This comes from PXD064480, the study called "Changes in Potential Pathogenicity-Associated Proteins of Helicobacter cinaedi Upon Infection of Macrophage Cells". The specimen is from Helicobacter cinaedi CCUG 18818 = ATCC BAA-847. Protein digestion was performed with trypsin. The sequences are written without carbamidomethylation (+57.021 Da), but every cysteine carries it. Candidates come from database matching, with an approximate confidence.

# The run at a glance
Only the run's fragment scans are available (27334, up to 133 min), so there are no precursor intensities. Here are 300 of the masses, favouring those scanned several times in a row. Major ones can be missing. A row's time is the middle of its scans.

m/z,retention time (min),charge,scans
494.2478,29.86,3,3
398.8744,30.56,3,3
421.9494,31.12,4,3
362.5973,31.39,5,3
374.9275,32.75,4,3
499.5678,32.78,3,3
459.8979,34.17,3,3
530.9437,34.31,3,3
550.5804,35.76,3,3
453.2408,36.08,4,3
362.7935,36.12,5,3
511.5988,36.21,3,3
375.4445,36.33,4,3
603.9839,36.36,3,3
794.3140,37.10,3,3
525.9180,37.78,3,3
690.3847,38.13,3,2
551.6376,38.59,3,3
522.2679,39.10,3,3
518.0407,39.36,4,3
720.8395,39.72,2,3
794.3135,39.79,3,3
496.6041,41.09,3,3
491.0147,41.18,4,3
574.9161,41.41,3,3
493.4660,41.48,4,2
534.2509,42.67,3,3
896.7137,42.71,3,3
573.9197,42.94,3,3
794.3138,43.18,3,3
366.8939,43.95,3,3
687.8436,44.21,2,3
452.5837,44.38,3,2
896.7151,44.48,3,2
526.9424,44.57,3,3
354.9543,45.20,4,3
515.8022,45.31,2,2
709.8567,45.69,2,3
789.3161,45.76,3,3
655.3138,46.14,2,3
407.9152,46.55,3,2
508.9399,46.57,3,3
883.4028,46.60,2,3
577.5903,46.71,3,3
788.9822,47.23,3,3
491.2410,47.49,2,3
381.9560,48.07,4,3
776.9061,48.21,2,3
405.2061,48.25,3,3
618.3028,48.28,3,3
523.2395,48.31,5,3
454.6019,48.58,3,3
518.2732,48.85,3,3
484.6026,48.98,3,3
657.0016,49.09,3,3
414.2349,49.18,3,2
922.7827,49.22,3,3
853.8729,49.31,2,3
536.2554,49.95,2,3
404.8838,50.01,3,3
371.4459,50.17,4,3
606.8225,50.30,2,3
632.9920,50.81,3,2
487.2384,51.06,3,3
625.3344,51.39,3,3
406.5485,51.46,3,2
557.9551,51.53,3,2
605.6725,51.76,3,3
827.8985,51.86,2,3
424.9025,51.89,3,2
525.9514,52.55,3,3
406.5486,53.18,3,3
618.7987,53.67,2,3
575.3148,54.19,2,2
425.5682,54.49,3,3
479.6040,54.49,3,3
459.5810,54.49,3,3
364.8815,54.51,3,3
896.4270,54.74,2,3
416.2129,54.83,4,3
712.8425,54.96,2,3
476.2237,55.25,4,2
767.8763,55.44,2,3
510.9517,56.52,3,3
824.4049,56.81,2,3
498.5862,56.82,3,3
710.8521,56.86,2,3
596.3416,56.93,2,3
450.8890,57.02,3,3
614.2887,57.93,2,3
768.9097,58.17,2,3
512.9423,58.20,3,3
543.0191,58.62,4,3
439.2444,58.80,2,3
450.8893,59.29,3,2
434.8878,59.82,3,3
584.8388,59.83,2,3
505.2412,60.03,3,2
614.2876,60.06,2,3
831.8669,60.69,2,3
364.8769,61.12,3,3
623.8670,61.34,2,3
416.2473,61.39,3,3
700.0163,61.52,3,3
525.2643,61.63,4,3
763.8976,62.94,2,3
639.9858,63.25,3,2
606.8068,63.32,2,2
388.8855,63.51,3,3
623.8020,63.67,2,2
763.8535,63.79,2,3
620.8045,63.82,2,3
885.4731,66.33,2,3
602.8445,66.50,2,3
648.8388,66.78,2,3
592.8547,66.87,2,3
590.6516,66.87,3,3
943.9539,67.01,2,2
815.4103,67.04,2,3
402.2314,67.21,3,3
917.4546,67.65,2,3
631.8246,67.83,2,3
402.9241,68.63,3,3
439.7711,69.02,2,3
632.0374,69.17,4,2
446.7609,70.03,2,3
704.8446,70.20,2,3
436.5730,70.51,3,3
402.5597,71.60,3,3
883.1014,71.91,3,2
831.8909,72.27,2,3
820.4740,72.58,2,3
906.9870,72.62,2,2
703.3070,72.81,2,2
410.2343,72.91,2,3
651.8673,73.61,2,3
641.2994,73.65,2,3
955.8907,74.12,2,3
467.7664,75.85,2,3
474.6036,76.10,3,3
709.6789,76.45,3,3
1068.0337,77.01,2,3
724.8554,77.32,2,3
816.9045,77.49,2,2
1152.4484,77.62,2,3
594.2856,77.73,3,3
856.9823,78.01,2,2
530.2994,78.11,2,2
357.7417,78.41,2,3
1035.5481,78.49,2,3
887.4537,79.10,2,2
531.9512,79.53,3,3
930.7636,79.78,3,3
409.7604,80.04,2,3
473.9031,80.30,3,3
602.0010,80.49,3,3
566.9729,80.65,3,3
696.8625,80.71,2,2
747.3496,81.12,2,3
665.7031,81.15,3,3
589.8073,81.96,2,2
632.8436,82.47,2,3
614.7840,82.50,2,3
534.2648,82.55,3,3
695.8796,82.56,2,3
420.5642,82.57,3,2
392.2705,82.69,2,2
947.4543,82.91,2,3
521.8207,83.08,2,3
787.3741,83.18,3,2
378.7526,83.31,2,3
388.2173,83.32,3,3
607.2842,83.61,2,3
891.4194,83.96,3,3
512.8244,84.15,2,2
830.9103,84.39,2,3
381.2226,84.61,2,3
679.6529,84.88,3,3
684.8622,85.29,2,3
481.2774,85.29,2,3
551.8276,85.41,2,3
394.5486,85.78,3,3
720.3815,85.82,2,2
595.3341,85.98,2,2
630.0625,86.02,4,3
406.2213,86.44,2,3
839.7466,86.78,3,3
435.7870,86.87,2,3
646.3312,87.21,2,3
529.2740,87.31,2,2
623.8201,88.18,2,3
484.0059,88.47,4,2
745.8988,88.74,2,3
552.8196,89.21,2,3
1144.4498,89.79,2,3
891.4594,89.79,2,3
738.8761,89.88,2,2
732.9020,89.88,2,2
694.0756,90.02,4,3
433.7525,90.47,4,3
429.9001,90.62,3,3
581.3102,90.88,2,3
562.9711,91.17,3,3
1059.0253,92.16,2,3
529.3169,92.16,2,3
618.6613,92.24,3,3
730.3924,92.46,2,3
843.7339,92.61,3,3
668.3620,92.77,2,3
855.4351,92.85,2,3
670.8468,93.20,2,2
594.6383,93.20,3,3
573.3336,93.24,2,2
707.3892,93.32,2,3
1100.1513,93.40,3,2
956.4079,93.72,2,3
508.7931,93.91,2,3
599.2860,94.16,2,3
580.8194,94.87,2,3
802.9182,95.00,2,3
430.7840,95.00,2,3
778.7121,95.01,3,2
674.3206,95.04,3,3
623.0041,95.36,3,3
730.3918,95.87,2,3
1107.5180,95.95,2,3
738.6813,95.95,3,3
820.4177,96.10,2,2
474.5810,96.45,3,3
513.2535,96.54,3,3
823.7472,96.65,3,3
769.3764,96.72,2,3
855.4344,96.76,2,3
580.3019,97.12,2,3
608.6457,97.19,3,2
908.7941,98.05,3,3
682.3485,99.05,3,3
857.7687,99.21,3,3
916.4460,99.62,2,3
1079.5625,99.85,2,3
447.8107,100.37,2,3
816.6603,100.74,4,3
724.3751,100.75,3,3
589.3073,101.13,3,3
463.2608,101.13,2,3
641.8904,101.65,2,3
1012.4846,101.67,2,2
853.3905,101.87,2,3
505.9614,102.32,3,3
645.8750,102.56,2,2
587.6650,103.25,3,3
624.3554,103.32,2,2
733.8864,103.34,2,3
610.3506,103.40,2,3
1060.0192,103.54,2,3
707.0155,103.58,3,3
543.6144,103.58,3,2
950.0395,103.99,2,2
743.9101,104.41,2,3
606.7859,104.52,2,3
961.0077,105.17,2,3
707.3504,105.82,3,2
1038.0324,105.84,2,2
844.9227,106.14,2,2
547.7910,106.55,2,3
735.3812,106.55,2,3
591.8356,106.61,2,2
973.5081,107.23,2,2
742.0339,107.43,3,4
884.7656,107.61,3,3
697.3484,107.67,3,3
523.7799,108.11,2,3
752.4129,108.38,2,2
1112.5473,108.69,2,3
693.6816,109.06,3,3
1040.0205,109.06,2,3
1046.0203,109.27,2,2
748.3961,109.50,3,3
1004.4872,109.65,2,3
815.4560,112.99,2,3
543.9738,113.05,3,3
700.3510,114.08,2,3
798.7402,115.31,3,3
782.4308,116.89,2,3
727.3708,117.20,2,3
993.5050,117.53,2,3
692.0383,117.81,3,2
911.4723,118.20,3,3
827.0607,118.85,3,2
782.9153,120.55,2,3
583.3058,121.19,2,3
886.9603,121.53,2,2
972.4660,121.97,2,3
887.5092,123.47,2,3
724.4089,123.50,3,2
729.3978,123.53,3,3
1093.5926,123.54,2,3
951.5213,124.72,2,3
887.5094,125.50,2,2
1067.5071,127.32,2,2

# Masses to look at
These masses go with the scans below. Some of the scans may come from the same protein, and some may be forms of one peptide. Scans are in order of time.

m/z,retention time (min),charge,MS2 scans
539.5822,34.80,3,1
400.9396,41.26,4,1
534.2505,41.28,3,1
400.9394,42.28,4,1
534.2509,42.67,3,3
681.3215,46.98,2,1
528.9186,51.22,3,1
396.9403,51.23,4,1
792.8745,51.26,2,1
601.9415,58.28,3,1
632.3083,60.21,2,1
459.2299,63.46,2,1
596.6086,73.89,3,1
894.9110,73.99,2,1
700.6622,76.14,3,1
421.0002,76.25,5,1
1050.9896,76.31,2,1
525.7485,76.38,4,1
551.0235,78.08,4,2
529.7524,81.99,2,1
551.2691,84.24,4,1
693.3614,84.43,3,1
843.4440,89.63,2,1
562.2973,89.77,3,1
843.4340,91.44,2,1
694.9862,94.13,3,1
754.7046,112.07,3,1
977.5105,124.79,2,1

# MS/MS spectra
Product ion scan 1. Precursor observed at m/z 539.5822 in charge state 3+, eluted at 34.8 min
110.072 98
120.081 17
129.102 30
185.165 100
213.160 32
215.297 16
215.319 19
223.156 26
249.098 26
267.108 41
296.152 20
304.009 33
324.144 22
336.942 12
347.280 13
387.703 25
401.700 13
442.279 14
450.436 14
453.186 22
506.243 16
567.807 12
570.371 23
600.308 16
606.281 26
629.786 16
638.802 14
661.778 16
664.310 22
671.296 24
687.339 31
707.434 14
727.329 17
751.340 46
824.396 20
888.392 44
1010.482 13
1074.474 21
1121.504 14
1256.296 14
Peaks accounted for:
ion	m/z
y5	671.296
b2	213.160
b6^2	401.700
y4-CH4SO	506.243
y6-CH4SO	664.310
y7-CH4SO	751.340
y9-CH4SO	1074.474
a2	185.165
int. EHW	453.186
imm(H)	110.072
Peptide candidates:
1. VLEHWHSGTM[Oxidation]TM[Oxidation]R [90%]
Protein: Nitrate reductase (napA, A0AAI8QH72)

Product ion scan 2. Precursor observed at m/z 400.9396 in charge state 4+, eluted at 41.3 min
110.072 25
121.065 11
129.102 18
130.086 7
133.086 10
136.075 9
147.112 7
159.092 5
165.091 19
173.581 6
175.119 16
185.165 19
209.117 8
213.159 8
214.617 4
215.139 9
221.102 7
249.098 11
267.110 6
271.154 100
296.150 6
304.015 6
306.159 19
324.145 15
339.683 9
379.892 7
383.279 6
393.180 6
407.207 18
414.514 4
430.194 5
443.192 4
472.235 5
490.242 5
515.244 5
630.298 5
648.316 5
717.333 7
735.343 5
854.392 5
Peaks accounted for:
ion	m/z
y1	175.119
y2	306.159
y3	407.207
b2	213.159
y4-CH4SO	490.242
y6-CH4SO	648.316
y7-CH4SO	735.343
b9-H2O^2	515.244
a2	185.165
imm(H)	110.072
imm(W)	159.092
Peptide candidates:
1. VLEHWHSGTM[Oxidation]TMR [90%]
Protein: Nitrate reductase (napA, A0AAI8QH72)

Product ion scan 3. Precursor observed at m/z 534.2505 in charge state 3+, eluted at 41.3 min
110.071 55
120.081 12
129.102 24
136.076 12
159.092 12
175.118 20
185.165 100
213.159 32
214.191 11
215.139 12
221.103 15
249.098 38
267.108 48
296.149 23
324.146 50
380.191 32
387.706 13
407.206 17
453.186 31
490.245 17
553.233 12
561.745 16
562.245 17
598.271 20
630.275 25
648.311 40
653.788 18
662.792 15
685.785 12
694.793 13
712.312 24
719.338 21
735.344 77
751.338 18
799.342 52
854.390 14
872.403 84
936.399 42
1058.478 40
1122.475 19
The same neutral mass as scan 2, in a different charge state and at about the same time. Shared peaks include scan 2's b2, y1 and y3.
Peaks accounted for:
ion	m/z
y1	175.118
y3	407.206
y6	712.312
y7	799.342
y8	936.399
y9	1122.475
y9^2	561.745
y10^2	630.275
y11^2	694.793
y12^2	751.338
b2	213.159
y4-CH4SO	490.245
y6-CH4SO	648.311
y7-CH4SO	735.344
y8-CH4SO	872.403
y9-CH4SO	1058.478
y9-NH3^2	553.233
y10-CH4SO^2	598.271
y11-CH4SO^2	662.792
y11-H2O^2	685.785
y12-CH4SO^2	719.338
a2	185.165
int. EH-H2O	249.098
int. EH	267.108
int. HW-CO	296.149
int. HW	324.146
int. LEH	380.191
int. EHW	453.186
imm(H)	110.071
imm(W)	159.092
y9^2 M+1	562.245
Peptide candidates:
1. VLEHWHSGTM[Oxidation]TMR [95%]
Protein: Nitrate reductase (napA, A0AAI8QH72)

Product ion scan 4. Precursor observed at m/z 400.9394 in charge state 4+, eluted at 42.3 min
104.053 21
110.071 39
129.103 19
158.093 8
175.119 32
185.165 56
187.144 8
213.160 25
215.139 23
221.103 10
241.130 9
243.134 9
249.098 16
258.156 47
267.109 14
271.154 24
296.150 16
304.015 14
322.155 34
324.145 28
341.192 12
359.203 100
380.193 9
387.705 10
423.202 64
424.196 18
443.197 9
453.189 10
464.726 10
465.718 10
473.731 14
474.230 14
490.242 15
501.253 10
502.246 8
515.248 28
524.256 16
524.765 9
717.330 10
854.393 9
Peaks accounted for:
ion	m/z
y1	175.119
y2	322.155
y3	423.202
b2	213.160
b8^2	473.731
b9^2	524.256
y1-NH3	158.093
y2-CH4SO	258.156
y3-CH4SO	359.203
y4-CH4SO	490.242
b8-H2O^2	464.726
b9-H2O^2	515.248
a2	185.165
int. LE-CO	215.139
int. LE	243.134
int. EH-H2O	249.098
int. EH	267.109
int. HW-CO	296.150
int. HW	324.145
int. LEH	380.193
int. EHW	453.189
imm(M)	104.053
imm(H)	110.071
b8^2 M+1	474.230
Peptide candidates:
1. VLEHWHSGTMTM[Oxidation]R [98%]
Protein: Nitrate reductase (napA, A0AAI8QH72)

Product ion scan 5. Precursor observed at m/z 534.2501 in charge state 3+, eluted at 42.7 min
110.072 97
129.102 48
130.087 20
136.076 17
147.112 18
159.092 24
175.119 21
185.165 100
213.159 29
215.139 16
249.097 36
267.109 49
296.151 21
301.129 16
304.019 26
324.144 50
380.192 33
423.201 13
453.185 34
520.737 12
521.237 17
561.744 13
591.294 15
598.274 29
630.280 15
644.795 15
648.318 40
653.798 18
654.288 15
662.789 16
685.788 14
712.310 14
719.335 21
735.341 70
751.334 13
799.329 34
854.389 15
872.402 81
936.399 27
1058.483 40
Same neutral mass as scan 4, at another charge and at about the same time. Recurring here: scan 4's b2, y1 and y3.
Peaks accounted for:
ion	m/z
y1	175.119
y3	423.201
y6	712.310
y8	936.399
y9^2	561.744
y10^2	630.280
y12^2	751.334
b2	213.159
y5-CH4SO	591.294
y7-CH4SO	735.341
y8-CH4SO	872.402
y9-CH4SO	1058.483
y10-CH4SO^2	598.274
y11-H2O^2	685.788
y12-CH4SO^2	719.335
a2	185.165
int. LEH	380.192
int. EHW	453.185
imm(H)	110.072
imm(W)	159.092
Peptide candidates:
1. VLEHWHSGTMTM[Oxidation]R [90%]
2. VLEHWHSGTM[Oxidation]TMR [10%]
The fragments leave the site open.
Protein: Nitrate reductase (napA, A0AAI8QH72)

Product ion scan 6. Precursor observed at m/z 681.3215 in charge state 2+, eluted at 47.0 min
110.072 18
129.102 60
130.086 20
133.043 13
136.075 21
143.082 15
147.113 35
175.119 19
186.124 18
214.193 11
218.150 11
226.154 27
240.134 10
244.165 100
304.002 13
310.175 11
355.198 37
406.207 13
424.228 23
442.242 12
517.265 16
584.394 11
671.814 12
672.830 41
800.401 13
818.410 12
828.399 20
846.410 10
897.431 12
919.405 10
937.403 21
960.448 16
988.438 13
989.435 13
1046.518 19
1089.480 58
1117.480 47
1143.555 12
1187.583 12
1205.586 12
Peaks accounted for:
ion	m/z
y1	147.113
y2	218.150
y5	517.265
y11	1046.518
y12	1143.555
y1-H2O	129.102
y1-NH3	130.086
Peptide candidates:
1. SMPSGSLNAPSDAK [90%]
Protein: Nitrate reductase (napA, A0AAI8QH72)

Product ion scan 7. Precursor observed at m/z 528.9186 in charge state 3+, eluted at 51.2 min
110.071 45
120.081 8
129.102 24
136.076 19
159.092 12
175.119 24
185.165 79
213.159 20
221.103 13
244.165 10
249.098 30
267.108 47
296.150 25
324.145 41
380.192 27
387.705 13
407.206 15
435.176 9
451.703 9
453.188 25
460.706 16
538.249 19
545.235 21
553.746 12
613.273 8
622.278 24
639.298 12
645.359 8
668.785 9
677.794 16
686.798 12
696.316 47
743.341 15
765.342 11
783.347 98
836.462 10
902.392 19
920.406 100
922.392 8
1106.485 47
Compared with scan 5, the neutral mass is about 15.99 Da lighter. Shared peaks include scan 5's b2 and y1. Shifted by that mass, divided by the ion's charge: that scan's y3 to 407.206, y6 to 696.316, y8 to 920.406, y9^2 to 553.746, y10^2 to 622.278.
Peaks accounted for:
ion	m/z
y1	175.119
y3	407.206
y4	538.249
y5	639.298
y6	696.316
y7	783.347
y8	920.406
y8^2	460.706
y9	1106.485
y9^2	553.746
y10^2	622.278
y11^2	686.798
y12^2	743.341
b2	213.159
y7-H2O	765.342
y8-H2O	902.392
y8-H2O^2	451.703
y9-NH3^2	545.235
y10-H2O^2	613.273
y11-H2O^2	677.794
a2	185.165
int. EH-H2O	249.098
int. EH	267.108
int. HW-CO	296.150
int. HW	324.145
int. LEH	380.192
int. EHW-H2O	435.176
int. EHW	453.188
imm(H)	110.071
imm(W)	159.092
Peptide candidates:
1. VLEHWHSGTMTMR [99%]
Protein: Nitrate reductase (napA, A0AAI8QH72)

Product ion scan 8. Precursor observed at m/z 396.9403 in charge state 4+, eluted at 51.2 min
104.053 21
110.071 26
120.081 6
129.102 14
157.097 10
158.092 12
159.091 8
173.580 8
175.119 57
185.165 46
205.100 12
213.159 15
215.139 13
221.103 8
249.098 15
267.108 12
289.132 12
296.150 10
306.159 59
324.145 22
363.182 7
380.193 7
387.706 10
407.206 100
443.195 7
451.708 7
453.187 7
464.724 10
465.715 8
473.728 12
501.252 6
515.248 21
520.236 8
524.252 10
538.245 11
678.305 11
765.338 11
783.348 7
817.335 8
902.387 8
Same neutral mass as scan 7, in a different charge state and at about the same time. Recurring here: scan 7's b2, y1, y3, y4 and y7.
Peaks accounted for:
ion	m/z
y1	175.119
y2	306.159
y3	407.206
y4	538.245
y7	783.348
b2	213.159
b8^2	473.728
b9^2	524.252
y1-NH3	158.092
y2-NH3	289.132
y4-H2O	520.236
y6-H2O	678.305
y7-H2O	765.338
y8-H2O	902.387
b8-H2O^2	464.724
b9-H2O^2	515.248
a2	185.165
int. EH-H2O	249.098
int. EH	267.108
int. HW-CO	296.150
int. HW	324.145
int. LEH	380.193
int. EHW	453.187
imm(M)	104.053
imm(H)	110.071
imm(W)	159.091
Peptide candidates:
1. VLEHWHSGTMTMR [99%]
Protein: Nitrate reductase (napA, A0AAI8QH72)

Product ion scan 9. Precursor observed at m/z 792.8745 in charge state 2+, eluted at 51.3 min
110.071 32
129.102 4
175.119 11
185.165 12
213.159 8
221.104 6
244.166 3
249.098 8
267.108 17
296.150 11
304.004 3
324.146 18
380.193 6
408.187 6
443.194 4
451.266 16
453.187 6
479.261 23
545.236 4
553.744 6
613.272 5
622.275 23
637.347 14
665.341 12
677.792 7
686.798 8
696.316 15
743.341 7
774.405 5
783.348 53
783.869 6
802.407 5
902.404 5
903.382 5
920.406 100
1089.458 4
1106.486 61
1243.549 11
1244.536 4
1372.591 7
The same neutral mass as scan 7, at another charge and at about the same time. Shared peaks include scan 7's y6, y7, y8, y9, y9^2, y10^2, y11^2 and y12^2.
Peaks accounted for:
ion	m/z
y1	175.119
y6	696.316
y7	783.348
y8	920.406
y9	1106.486
y9^2	553.744
y10	1243.549
y10^2	622.275
y11	1372.591
y11^2	686.798
y12^2	743.341
b2	213.159
b4	479.261
b5	665.341
b6	802.407
y8-H2O	902.404
y8-NH3	903.382
y9-NH3	1089.458
y9-NH3^2	545.236
y10-H2O^2	613.272
y11-H2O^2	677.792
a2	185.165
a4	451.266
a5	637.347
a6	774.405
p-H2O^2	783.869
int. EH-H2O	249.098
int. EH	267.108
int. HW-CO	296.150
int. HW	324.146
int. LEH	380.193
int. EHW	453.187
imm(H)	110.071
Peptide candidates:
1. VLEHWHSGTMTMR [99%]
Protein: Nitrate reductase (napA, A0AAI8QH72)

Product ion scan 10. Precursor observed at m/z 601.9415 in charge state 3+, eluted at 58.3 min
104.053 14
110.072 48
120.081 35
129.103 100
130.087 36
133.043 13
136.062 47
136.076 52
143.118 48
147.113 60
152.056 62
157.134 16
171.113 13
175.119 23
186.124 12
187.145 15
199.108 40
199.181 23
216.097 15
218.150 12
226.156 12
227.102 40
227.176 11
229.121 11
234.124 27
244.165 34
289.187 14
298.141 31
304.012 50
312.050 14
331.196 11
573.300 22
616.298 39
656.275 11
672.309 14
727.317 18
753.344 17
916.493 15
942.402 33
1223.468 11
Peaks accounted for:
ion	m/z
y1	147.113
y2	218.150
y3	289.187
y6	616.298
y7	753.344
y10	1223.468
b2	171.113
y1-H2O	129.103
y1-NH3	130.087
a2	143.118
int. PEA	298.141
imm(M)	104.053
imm(H)	110.072
imm(C(cam))	133.043
imm(Y)	136.076
Peptide candidates:
1. AVPEALCYM[Oxidation]HPDDAAK [90%]
Protein: Nitrate reductase (napA, A0AAI8QH72)

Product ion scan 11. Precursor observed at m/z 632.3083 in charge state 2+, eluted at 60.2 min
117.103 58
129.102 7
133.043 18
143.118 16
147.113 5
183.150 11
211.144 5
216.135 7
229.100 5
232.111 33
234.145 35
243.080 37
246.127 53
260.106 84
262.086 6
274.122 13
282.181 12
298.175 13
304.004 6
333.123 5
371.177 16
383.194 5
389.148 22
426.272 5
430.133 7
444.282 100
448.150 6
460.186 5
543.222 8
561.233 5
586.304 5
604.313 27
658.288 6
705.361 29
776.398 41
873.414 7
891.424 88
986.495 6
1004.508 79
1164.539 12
Peaks accounted for:
ion	m/z
y1	147.113
y2	234.145
y4	444.282
y5	604.313
y6	705.361
y7	776.398
y8	891.424
y9	1004.508
y10	1164.539
b2	260.106
y1-H2O	129.102
y2-H2O	216.135
y4-H2O	426.272
y5-H2O	586.304
y8-H2O	873.414
y9-H2O	986.495
a2	232.111
int. PI-CO	183.150
int. PI	211.144
int. CL-CO	246.127
int. TC	262.086
int. CL	274.122
int. PIS	298.175
int. ATC	333.123
int. CPI	371.177
int. CLD	389.148
int. DATC	448.150
int. CLDA	460.186
imm(C(cam))	133.043
Peptide candidates:
1. VCLDATCPISK [99%]
Protein: Nitrate reductase (napA, A0AAI8QH72)

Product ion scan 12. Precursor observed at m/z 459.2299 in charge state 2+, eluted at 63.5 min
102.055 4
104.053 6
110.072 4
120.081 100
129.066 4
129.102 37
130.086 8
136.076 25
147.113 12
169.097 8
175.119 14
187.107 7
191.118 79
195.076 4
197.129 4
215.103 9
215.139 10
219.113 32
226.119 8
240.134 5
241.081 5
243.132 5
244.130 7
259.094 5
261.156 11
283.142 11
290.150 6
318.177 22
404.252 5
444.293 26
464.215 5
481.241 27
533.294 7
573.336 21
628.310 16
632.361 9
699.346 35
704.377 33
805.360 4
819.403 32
Peaks accounted for:
ion	m/z
y1	147.113
y2	261.156
y3	318.177
y4	481.241
y5	628.310
y6	699.346
b2	219.113
b3	290.150
y1-H2O	129.102
y1-NH3	130.086
y2-NH3	244.130
y4-NH3	464.215
a2	191.118
imm(F)	120.081
imm(Y)	136.076
Peptide candidates:
1. AFAFYGNK [99%]
Protein: Nitrate reductase (napA, A0AAI8QH72)

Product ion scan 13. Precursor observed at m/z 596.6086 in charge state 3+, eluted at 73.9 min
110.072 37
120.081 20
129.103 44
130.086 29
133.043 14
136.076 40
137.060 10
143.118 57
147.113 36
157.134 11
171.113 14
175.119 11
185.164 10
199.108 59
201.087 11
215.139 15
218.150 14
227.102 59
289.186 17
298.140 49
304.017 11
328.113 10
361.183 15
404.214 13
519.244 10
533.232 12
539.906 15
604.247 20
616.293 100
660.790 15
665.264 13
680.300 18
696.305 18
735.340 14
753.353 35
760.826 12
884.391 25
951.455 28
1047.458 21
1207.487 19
Against scan 10, this peptide measures about 16.00 Da lighter. Recurring here: that scan's b2, y1, y2, y3, y6 and y7. Moved by the same mass: that scan's y10 to 1207.487.
Peaks accounted for:
ion	m/z
y1	147.113
y2	218.150
y3	289.186
y4	404.214
y5	519.244
y6	616.293
y7	753.353
y8	884.391
y9	1047.458
y10	1207.487
y10^2	604.247
y11^2	660.790
y12^2	696.305
y13^2	760.826
y14^3	539.906
b2	171.113
y1-H2O	129.103
y1-NH3	130.086
y7-H2O	735.340
a2	143.118
int. PE-CO	199.108
int. EA	201.087
int. PE	227.102
int. PEA	298.140
int. PDD	328.113
imm(H)	110.072
imm(C(cam))	133.043
imm(Y)	136.076
Peptide candidates:
1. AVPEALCYMHPDDAAK [99%]
Protein: Nitrate reductase (napA, A0AAI8QH72)

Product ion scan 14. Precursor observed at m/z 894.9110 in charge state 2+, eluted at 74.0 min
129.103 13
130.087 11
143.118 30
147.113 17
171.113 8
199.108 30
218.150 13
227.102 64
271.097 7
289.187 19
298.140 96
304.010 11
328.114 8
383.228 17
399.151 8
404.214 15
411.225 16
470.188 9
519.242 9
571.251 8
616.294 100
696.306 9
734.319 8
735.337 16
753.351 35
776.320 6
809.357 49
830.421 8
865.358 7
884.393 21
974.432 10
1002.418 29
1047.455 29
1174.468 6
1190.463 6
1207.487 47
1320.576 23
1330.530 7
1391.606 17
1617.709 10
Peaks accounted for:
ion	m/z
y1	147.113
y2	218.150
y3	289.187
y4	404.214
y5	519.242
y6	616.294
y7	753.351
y8	884.393
y9	1047.455
y10	1207.487
y11	1320.576
y12	1391.606
y12^2	696.306
y14	1617.709
y14^2	809.357
b2	171.113
y1-H2O	129.103
y1-NH3	130.087
y7-H2O	735.337
y10-NH3	1190.463
a2	143.118
int. PE-CO	199.108
int. PE	227.102
int. PEA	298.140
int. PDD	328.114
int. PDDA	399.151
int. PEAL	411.225
int. PDDAA	470.188
int. PEALC	571.251
int. PEALCY	734.319
Peptide candidates:
1. AVPEALCYMHPDDAAK selected as M+1 [99%]
Protein: Nitrate reductase (napA, A0AAI8QH72)

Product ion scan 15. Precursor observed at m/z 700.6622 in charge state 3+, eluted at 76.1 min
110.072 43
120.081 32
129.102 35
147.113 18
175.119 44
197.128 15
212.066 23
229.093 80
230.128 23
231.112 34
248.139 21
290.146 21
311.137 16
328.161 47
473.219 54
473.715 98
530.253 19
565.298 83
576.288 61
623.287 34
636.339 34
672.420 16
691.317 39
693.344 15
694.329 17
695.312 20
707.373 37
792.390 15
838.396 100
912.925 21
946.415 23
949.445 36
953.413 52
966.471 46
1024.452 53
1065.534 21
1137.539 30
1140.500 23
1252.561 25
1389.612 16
Peaks accounted for:
ion	m/z
y1	175.119
y4	576.288
y5	691.317
y6	838.396
y7	953.413
y8	1024.452
y9	1137.539
y10	1252.561
y11	1389.612
y11^2	695.312
y16^2	912.925
b6-NH3	623.287
b7-H2O	693.344
b7-NH3	694.329
b9-NH3	946.415
b9-H2O^2	473.219
b9-NH3^2	473.715
b10-NH3^2	530.253
a2	248.139
imm(H)	110.072
imm(F)	120.081
Peptide candidates:
1. QFGLGHAHDLADFDTYHR [99%]
Protein: Nitrate reductase (napA, A0AAI8QH72)

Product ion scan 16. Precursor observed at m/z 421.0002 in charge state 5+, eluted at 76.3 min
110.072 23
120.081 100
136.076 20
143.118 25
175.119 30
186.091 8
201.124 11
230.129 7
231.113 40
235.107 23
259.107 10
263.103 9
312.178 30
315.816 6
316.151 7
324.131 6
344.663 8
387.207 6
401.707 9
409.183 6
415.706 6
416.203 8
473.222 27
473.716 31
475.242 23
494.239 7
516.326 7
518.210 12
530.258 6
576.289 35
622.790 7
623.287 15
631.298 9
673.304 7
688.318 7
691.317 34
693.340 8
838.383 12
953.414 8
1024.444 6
Peaks accounted for:
ion	m/z
y1	175.119
y2	312.178
y3	475.242
y4	576.289
y5	691.317
y5^3	231.113
y6	838.383
y7	953.414
y8	1024.444
y5-H2O	673.304
b2-NH3	259.107
b7-H2O	693.340
b8-H2O^2	415.706
b8-NH3^2	416.203
b9-H2O^2	473.222
b9-NH3^2	473.716
b10-NH3^2	530.258
b12-H2O^2	622.790
int. DF-CO	235.107
int. DF	263.103
int. AHD	324.131
imm(H)	110.072
imm(F)	120.081
imm(Y)	136.076
b12-H2O^2 M+1	623.287
Peptide candidates:
1. QFGLGHAHDLADFDTYHR selected as M+1 [90%]
Protein: Nitrate reductase (napA, A0AAI8QH72)

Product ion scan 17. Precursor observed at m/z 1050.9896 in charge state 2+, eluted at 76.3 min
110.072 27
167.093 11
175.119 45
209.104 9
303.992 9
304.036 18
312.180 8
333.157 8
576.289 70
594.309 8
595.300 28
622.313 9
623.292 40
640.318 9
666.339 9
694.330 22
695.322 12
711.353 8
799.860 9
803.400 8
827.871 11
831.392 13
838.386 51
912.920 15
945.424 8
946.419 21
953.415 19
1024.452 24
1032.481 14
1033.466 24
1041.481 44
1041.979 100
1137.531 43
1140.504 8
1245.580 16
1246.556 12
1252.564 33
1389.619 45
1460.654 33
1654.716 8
Peaks accounted for:
ion	m/z
y1	175.119
y2	312.180
y4	576.289
y6	838.386
y7	953.415
y8	1024.452
y9	1137.531
y10	1252.564
y11	1389.619
y11^2	695.322
y12	1460.654
y14	1654.716
y14^2	827.871
y16^2	912.920
b3	333.157
b6	640.318
b7	711.353
b6-H2O	622.313
b6-NH3	623.292
b7-NH3	694.330
b8-NH3	831.392
b9-H2O	945.424
b9-NH3	946.419
b12-NH3	1245.580
p-H2O^2	1041.481
p-NH3^2	1041.979
int. HA	209.104
imm(H)	110.072
Peptide candidates:
1. QFGLGHAHDLADFDTYHR selected as M+1 [99%]
Protein: Nitrate reductase (napA, A0AAI8QH72)

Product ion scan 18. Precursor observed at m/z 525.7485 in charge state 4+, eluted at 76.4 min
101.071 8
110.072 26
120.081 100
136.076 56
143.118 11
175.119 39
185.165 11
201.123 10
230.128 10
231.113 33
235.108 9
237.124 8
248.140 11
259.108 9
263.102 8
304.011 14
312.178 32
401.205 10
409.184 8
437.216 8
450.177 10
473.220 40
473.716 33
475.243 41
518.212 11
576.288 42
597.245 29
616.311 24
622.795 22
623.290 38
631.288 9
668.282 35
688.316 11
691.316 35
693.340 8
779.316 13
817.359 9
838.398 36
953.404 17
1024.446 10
The same neutral mass as scan 15, at another charge and at about the same time. Shared peaks include that scan's y1, y4, y5, y6, y7 and y8.
Peaks accounted for:
ion	m/z
y1	175.119
y2	312.178
y3	475.243
y4	576.288
y5	691.316
y5^3	231.113
y6	838.398
y7	953.404
y8	1024.446
b2-NH3	259.108
b6-NH3	623.290
b7-H2O	693.340
b9-H2O^2	473.220
b9-NH3^2	473.716
b12-H2O^2	622.795
a1	101.071
a2	248.140
int. DF-CO	235.108
int. DF	263.102
int. AHDL	437.216
imm(H)	110.072
imm(F)	120.081
imm(Y)	136.076
Peptide candidates:
1. QFGLGHAHDLADFDTYHR [90%]
Protein: Nitrate reductase (napA, A0AAI8QH72)
Further peaks fit a co-eluting peptide: KMDLGAYQAFCDR, charge 3, m/z 525.57; its peaks: y3 450.177, y4 597.245, b6 616.311, y5 668.282

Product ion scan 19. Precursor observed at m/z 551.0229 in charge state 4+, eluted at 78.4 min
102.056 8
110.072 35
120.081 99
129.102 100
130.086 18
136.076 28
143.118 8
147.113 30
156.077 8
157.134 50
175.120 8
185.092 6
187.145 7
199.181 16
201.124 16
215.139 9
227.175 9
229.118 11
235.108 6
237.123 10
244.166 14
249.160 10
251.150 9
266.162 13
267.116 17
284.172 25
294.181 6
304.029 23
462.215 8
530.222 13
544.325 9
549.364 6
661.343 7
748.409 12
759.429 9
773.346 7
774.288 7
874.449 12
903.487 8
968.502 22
Peaks accounted for:
ion	m/z
y1	147.113
y2	284.172
y4	544.325
y6	748.409
y8	968.502
y1-H2O	129.102
y1-NH3	130.086
y2-H2O	266.162
a2	157.134
int. IH	251.150
imm(E)	102.056
imm(H)	110.072
imm(F)	120.081
imm(Y)	136.076
Peptide candidates:
1. AIKDGNDEDFKGYGFFIHK [90%]
Protein: Nitrate reductase (napA, A0AAI8QH72)

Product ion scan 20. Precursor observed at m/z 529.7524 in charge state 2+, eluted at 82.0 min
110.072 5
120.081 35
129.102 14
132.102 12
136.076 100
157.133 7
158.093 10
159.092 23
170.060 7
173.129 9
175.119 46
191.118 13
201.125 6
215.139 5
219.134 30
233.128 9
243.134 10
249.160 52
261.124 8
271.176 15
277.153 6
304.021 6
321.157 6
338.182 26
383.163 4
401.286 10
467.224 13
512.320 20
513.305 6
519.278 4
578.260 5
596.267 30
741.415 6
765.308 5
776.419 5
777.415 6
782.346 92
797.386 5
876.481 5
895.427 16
Peaks accounted for:
ion	m/z
y1	175.119
y2	338.182
y3	467.224
y4	596.267
y5	782.346
y6	895.427
b2	277.153
y1-NH3	158.093
y2-NH3	321.157
y4-H2O	578.260
y5-NH3^2	383.163
a2	249.160
imm(Y)	136.076
imm(W)	159.092
Peptide candidates:
1. YLWEEYR [99%]
Protein: Nitrate reductase (napA, A0AAI8QH72)

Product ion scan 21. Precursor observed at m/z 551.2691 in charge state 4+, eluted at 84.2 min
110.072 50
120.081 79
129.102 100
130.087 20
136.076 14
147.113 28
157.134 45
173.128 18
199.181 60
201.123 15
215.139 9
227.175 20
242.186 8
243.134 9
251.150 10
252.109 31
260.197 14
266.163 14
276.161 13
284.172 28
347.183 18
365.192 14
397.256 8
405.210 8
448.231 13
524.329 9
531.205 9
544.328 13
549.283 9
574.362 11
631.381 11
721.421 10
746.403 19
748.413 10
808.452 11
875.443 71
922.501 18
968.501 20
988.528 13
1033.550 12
Relative to scan 19, the neutral mass is about 0.98 Da heavier. Recurring here: scan 19's y1, y2, y4, y6 and y8.
Peaks accounted for:
ion	m/z
y1	147.113
y2	284.172
y3	397.256
y4	544.328
y6	748.413
y8	968.501
y1-H2O	129.102
y1-NH3	130.087
y2-H2O	266.163
a2	157.134
imm(H)	110.072
imm(F)	120.081
imm(Y)	136.076
Peptide candidates:
1. AIKDGN[Deamidated]DEDFKGYGFFIHK [70%]
2. none of these [30%]
Protein: Nitrate reductase (napA, A0AAI8QH72), if the peptide is right

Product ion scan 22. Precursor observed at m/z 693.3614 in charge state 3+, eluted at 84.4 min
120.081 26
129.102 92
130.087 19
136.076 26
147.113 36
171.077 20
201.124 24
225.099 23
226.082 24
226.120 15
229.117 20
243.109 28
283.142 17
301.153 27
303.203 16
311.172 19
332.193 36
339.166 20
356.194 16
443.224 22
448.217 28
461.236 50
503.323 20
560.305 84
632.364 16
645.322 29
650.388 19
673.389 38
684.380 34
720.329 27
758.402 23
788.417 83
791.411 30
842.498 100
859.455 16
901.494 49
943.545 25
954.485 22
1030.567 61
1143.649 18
Peaks accounted for: none
Peptide candidates: not identified

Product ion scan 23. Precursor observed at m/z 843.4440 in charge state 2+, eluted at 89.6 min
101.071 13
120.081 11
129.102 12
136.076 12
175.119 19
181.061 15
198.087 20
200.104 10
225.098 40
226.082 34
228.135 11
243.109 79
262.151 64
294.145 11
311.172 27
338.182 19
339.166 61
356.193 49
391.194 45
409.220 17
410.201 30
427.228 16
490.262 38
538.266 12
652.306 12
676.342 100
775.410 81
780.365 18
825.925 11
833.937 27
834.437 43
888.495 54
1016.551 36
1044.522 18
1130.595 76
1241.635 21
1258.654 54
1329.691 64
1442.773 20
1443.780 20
Peaks accounted for:
ion	m/z
y1	175.119
y2	262.151
y3	391.194
y4	490.262
y5	676.342
y6	775.410
y7	888.495
y8	1016.551
y9	1130.595
y10	1258.654
y11	1329.691
y12	1442.773
b2	243.109
b3	356.193
b4	427.228
y10-NH3	1241.635
b2-H2O	225.098
b2-NH3	226.082
b3-H2O	338.182
b3-NH3	339.166
b4-H2O	409.220
b4-NH3	410.201
b5-NH3	538.266
b6-NH3	652.306
b7-NH3	780.365
a1	101.071
p-H2O^2	833.937
p-NH3^2	834.437
int. AQ	200.104
int. NL	228.135
y12 M+1	1443.780
Peptide candidates:
1. QNLAQNQIVWVESR selected as M+1 [99%]
Protein: Nitrate reductase (napA, A0AAI8QH72)

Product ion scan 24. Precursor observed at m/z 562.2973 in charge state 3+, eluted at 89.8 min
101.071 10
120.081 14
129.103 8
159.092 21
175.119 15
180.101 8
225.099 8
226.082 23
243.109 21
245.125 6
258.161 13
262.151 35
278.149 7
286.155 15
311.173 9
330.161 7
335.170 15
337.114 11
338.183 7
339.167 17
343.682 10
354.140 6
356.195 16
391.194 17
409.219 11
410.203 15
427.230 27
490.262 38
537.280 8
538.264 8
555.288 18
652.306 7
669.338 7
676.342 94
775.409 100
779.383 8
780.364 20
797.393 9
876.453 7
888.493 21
Peaks accounted for:
ion	m/z
y1	175.119
y2	262.151
y3	391.194
y4	490.262
y5	676.342
y6	775.409
y7	888.493
b2	243.109
b3	356.195
b4	427.230
b5	555.288
b6	669.338
b7	797.393
y2-NH3	245.125
y5-NH3^2	330.161
b2-H2O	225.099
b2-NH3	226.082
b3-H2O	338.183
b3-NH3	339.167
b4-H2O	409.219
b4-NH3	410.203
b5-H2O	537.280
b5-NH3	538.264
b6-NH3	652.306
b7-H2O	779.383
b7-NH3	780.364
a1	101.071
int. VW-CO	258.161
int. VW	286.155
imm(W)	159.092
Peptide candidates:
1. QNLAQNQIVWVESR [99%]
Protein: Nitrate reductase (napA, A0AAI8QH72)

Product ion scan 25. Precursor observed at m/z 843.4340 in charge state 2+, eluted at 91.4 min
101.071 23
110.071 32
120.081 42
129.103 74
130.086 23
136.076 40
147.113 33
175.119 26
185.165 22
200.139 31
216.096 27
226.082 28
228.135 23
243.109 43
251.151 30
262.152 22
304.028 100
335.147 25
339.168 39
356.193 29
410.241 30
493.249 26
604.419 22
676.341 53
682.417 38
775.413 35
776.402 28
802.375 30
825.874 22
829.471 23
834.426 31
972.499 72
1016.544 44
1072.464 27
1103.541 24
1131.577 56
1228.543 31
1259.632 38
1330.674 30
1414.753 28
Relative to scan 24, this peptide measures about 0.98 Da heavier. Recurring here: scan 24's b2, b3, y1, y2, y5 and y6.
Peaks accounted for:
ion	m/z
y1	175.119
y2	262.152
y5	676.341
y6	775.413
y8	1016.544
y9	1131.577
y10	1259.632
y11	1330.674
b2	243.109
b3	356.193
b2-NH3	226.082
b3-NH3	339.168
a1	101.071
p-H2O^2	834.426
Peptide candidates:
1. QNLAQN[Deamidated]QIVWVESR [99%]
Protein: Nitrate reductase (napA, A0AAI8QH72)

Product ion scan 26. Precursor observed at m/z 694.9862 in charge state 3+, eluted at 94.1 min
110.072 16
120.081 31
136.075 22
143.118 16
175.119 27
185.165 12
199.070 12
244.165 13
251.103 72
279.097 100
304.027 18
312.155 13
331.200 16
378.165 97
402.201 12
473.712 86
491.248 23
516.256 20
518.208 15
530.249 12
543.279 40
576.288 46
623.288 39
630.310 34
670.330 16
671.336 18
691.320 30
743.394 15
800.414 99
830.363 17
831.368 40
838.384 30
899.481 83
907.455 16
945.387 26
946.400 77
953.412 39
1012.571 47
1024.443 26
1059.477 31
Against scan 15, this peptide measures about 17.03 Da lighter. Shared peaks include that scan's y1, y4, y5, y6, y7 and y8.
Peaks accounted for:
ion	m/z
y1	175.119
y4	576.288
y5	691.320
y6	838.384
y7	953.412
y8	1024.443
b6	623.288
b6^2	312.155
b9	946.400
b9^2	473.712
b10^2	530.249
imm(H)	110.072
imm(F)	120.081
imm(Y)	136.075
Peptide candidates:
1. [Gln->pyro-Glu]-QFGLGHAHDLADFDTYHR [90%]
Protein: Nitrate reductase (napA, A0AAI8QH72)
Further peaks fit a co-eluting peptide: DYVIVGISPDSPK, charge 2, m/z 695.37; its peaks: y2 244.165, b2 279.097, y3 331.200, b3 378.165, b4 491.248, y5 543.279, y6 630.310, y7 743.394, y8 800.414, y9 899.481, y10 1012.571

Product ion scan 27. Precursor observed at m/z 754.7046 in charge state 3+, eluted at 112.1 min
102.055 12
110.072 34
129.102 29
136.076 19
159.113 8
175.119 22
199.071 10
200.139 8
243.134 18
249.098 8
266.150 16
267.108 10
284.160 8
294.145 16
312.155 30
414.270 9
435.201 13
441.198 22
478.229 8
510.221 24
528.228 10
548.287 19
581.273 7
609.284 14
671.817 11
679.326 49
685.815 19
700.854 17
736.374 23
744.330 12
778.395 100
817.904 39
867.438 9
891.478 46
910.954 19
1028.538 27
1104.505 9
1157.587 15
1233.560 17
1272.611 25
Peaks accounted for:
ion	m/z
y1	175.119
imm(E)	102.055
Peptide candidates:
1. STECAAVCAADALSAARPGARR selected as M+1 [20%]
2. DKSMPSGSLN[Deamidated]APSDAKVSIDNK [5%]
3. none of these [75%]

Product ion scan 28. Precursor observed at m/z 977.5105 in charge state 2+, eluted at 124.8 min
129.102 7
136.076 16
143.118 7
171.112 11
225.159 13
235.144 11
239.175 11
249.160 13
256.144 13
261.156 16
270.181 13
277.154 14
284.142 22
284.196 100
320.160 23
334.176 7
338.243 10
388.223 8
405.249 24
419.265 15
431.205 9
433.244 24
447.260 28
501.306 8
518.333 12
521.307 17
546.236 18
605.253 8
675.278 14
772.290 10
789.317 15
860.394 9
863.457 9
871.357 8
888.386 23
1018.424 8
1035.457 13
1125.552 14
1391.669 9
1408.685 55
Peaks accounted for:
ion	m/z
y2	261.156
y4	521.307
y7	863.457
y9	1125.552
y11	1408.685
b2	171.112
b3	284.196
b4	447.260
y1-H2O	129.102
y11-NH3	1391.669
a2	143.118
a4	419.265
int. IY-CO	249.160
int. IY	277.154
int. PWF	431.205
int. PWFD	546.236
int. PWFDE	675.278
int. PWFDEN	789.317
imm(Y)	136.076
Peptide candidates:
1. GLIYVPWFDENVFINK [99%]
Protein: Nitrate reductase (napA, A0AAI8QH72)

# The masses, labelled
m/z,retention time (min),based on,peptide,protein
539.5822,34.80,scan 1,VLEHWHSGTM[Oxidation]TM[Oxidation]R,napA
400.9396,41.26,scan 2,VLEHWHSGTM[Oxidation]TMR,napA
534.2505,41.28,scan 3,VLEHWHSGTM[Oxidation]TMR,napA
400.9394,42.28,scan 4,VLEHWHSGTMTM[Oxidation]R,napA
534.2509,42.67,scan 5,VLEHWHSGTMTM[Oxidation]R (site uncertain),napA
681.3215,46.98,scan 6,SMPSGSLNAPSDAK,napA
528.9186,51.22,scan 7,VLEHWHSGTMTMR,napA
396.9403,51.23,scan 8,VLEHWHSGTMTMR,napA
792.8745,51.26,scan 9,VLEHWHSGTMTMR,napA
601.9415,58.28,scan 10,AVPEALCYM[Oxidation]HPDDAAK,napA
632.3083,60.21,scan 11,VCLDATCPISK,napA
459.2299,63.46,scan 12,AFAFYGNK,napA
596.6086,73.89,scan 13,AVPEALCYMHPDDAAK,napA
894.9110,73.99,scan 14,AVPEALCYMHPDDAAK selected as M+1,napA
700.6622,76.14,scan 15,QFGLGHAHDLADFDTYHR,napA
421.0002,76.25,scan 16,QFGLGHAHDLADFDTYHR selected as M+1,napA
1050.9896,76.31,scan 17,QFGLGHAHDLADFDTYHR selected as M+1,napA
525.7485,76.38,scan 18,QFGLGHAHDLADFDTYHR,napA
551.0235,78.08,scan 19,AIKDGNDEDFKGYGFFIHK,napA
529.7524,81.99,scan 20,YLWEEYR,napA
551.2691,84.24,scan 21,AIKDGN[Deamidated]DEDFKGYGFFIHK (uncertain),"napA, if the peptide is right"
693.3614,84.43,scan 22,no label,-
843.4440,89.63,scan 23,QNLAQNQIVWVESR selected as M+1,napA
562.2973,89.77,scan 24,QNLAQNQIVWVESR,napA
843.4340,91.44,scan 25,QNLAQN[Deamidated]QIVWVESR,napA
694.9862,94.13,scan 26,[Gln->pyro-Glu]-QFGLGHAHDLADFDTYHR,napA
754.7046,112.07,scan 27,STECAAVCAADALSAARPGARR selected as M+1 (only a guess),-
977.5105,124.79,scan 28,GLIYVPWFDENVFINK,napA

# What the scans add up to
- Scans 1, 2, 3, 4, 5, 6, 7, 8, 9, 10, 11, 12, 13, 14, 15, 16, 17, 18, 19, 20, 23, 24, 25, 26 and 28: 10 peptides of Nitrate reductase (napA, A0AAI8QH72). These scans cover residues 696-739, 773-780, 783-796, 830-842, 849-878 and 897-923 of its 937 residues. Scan 21 may belong here too.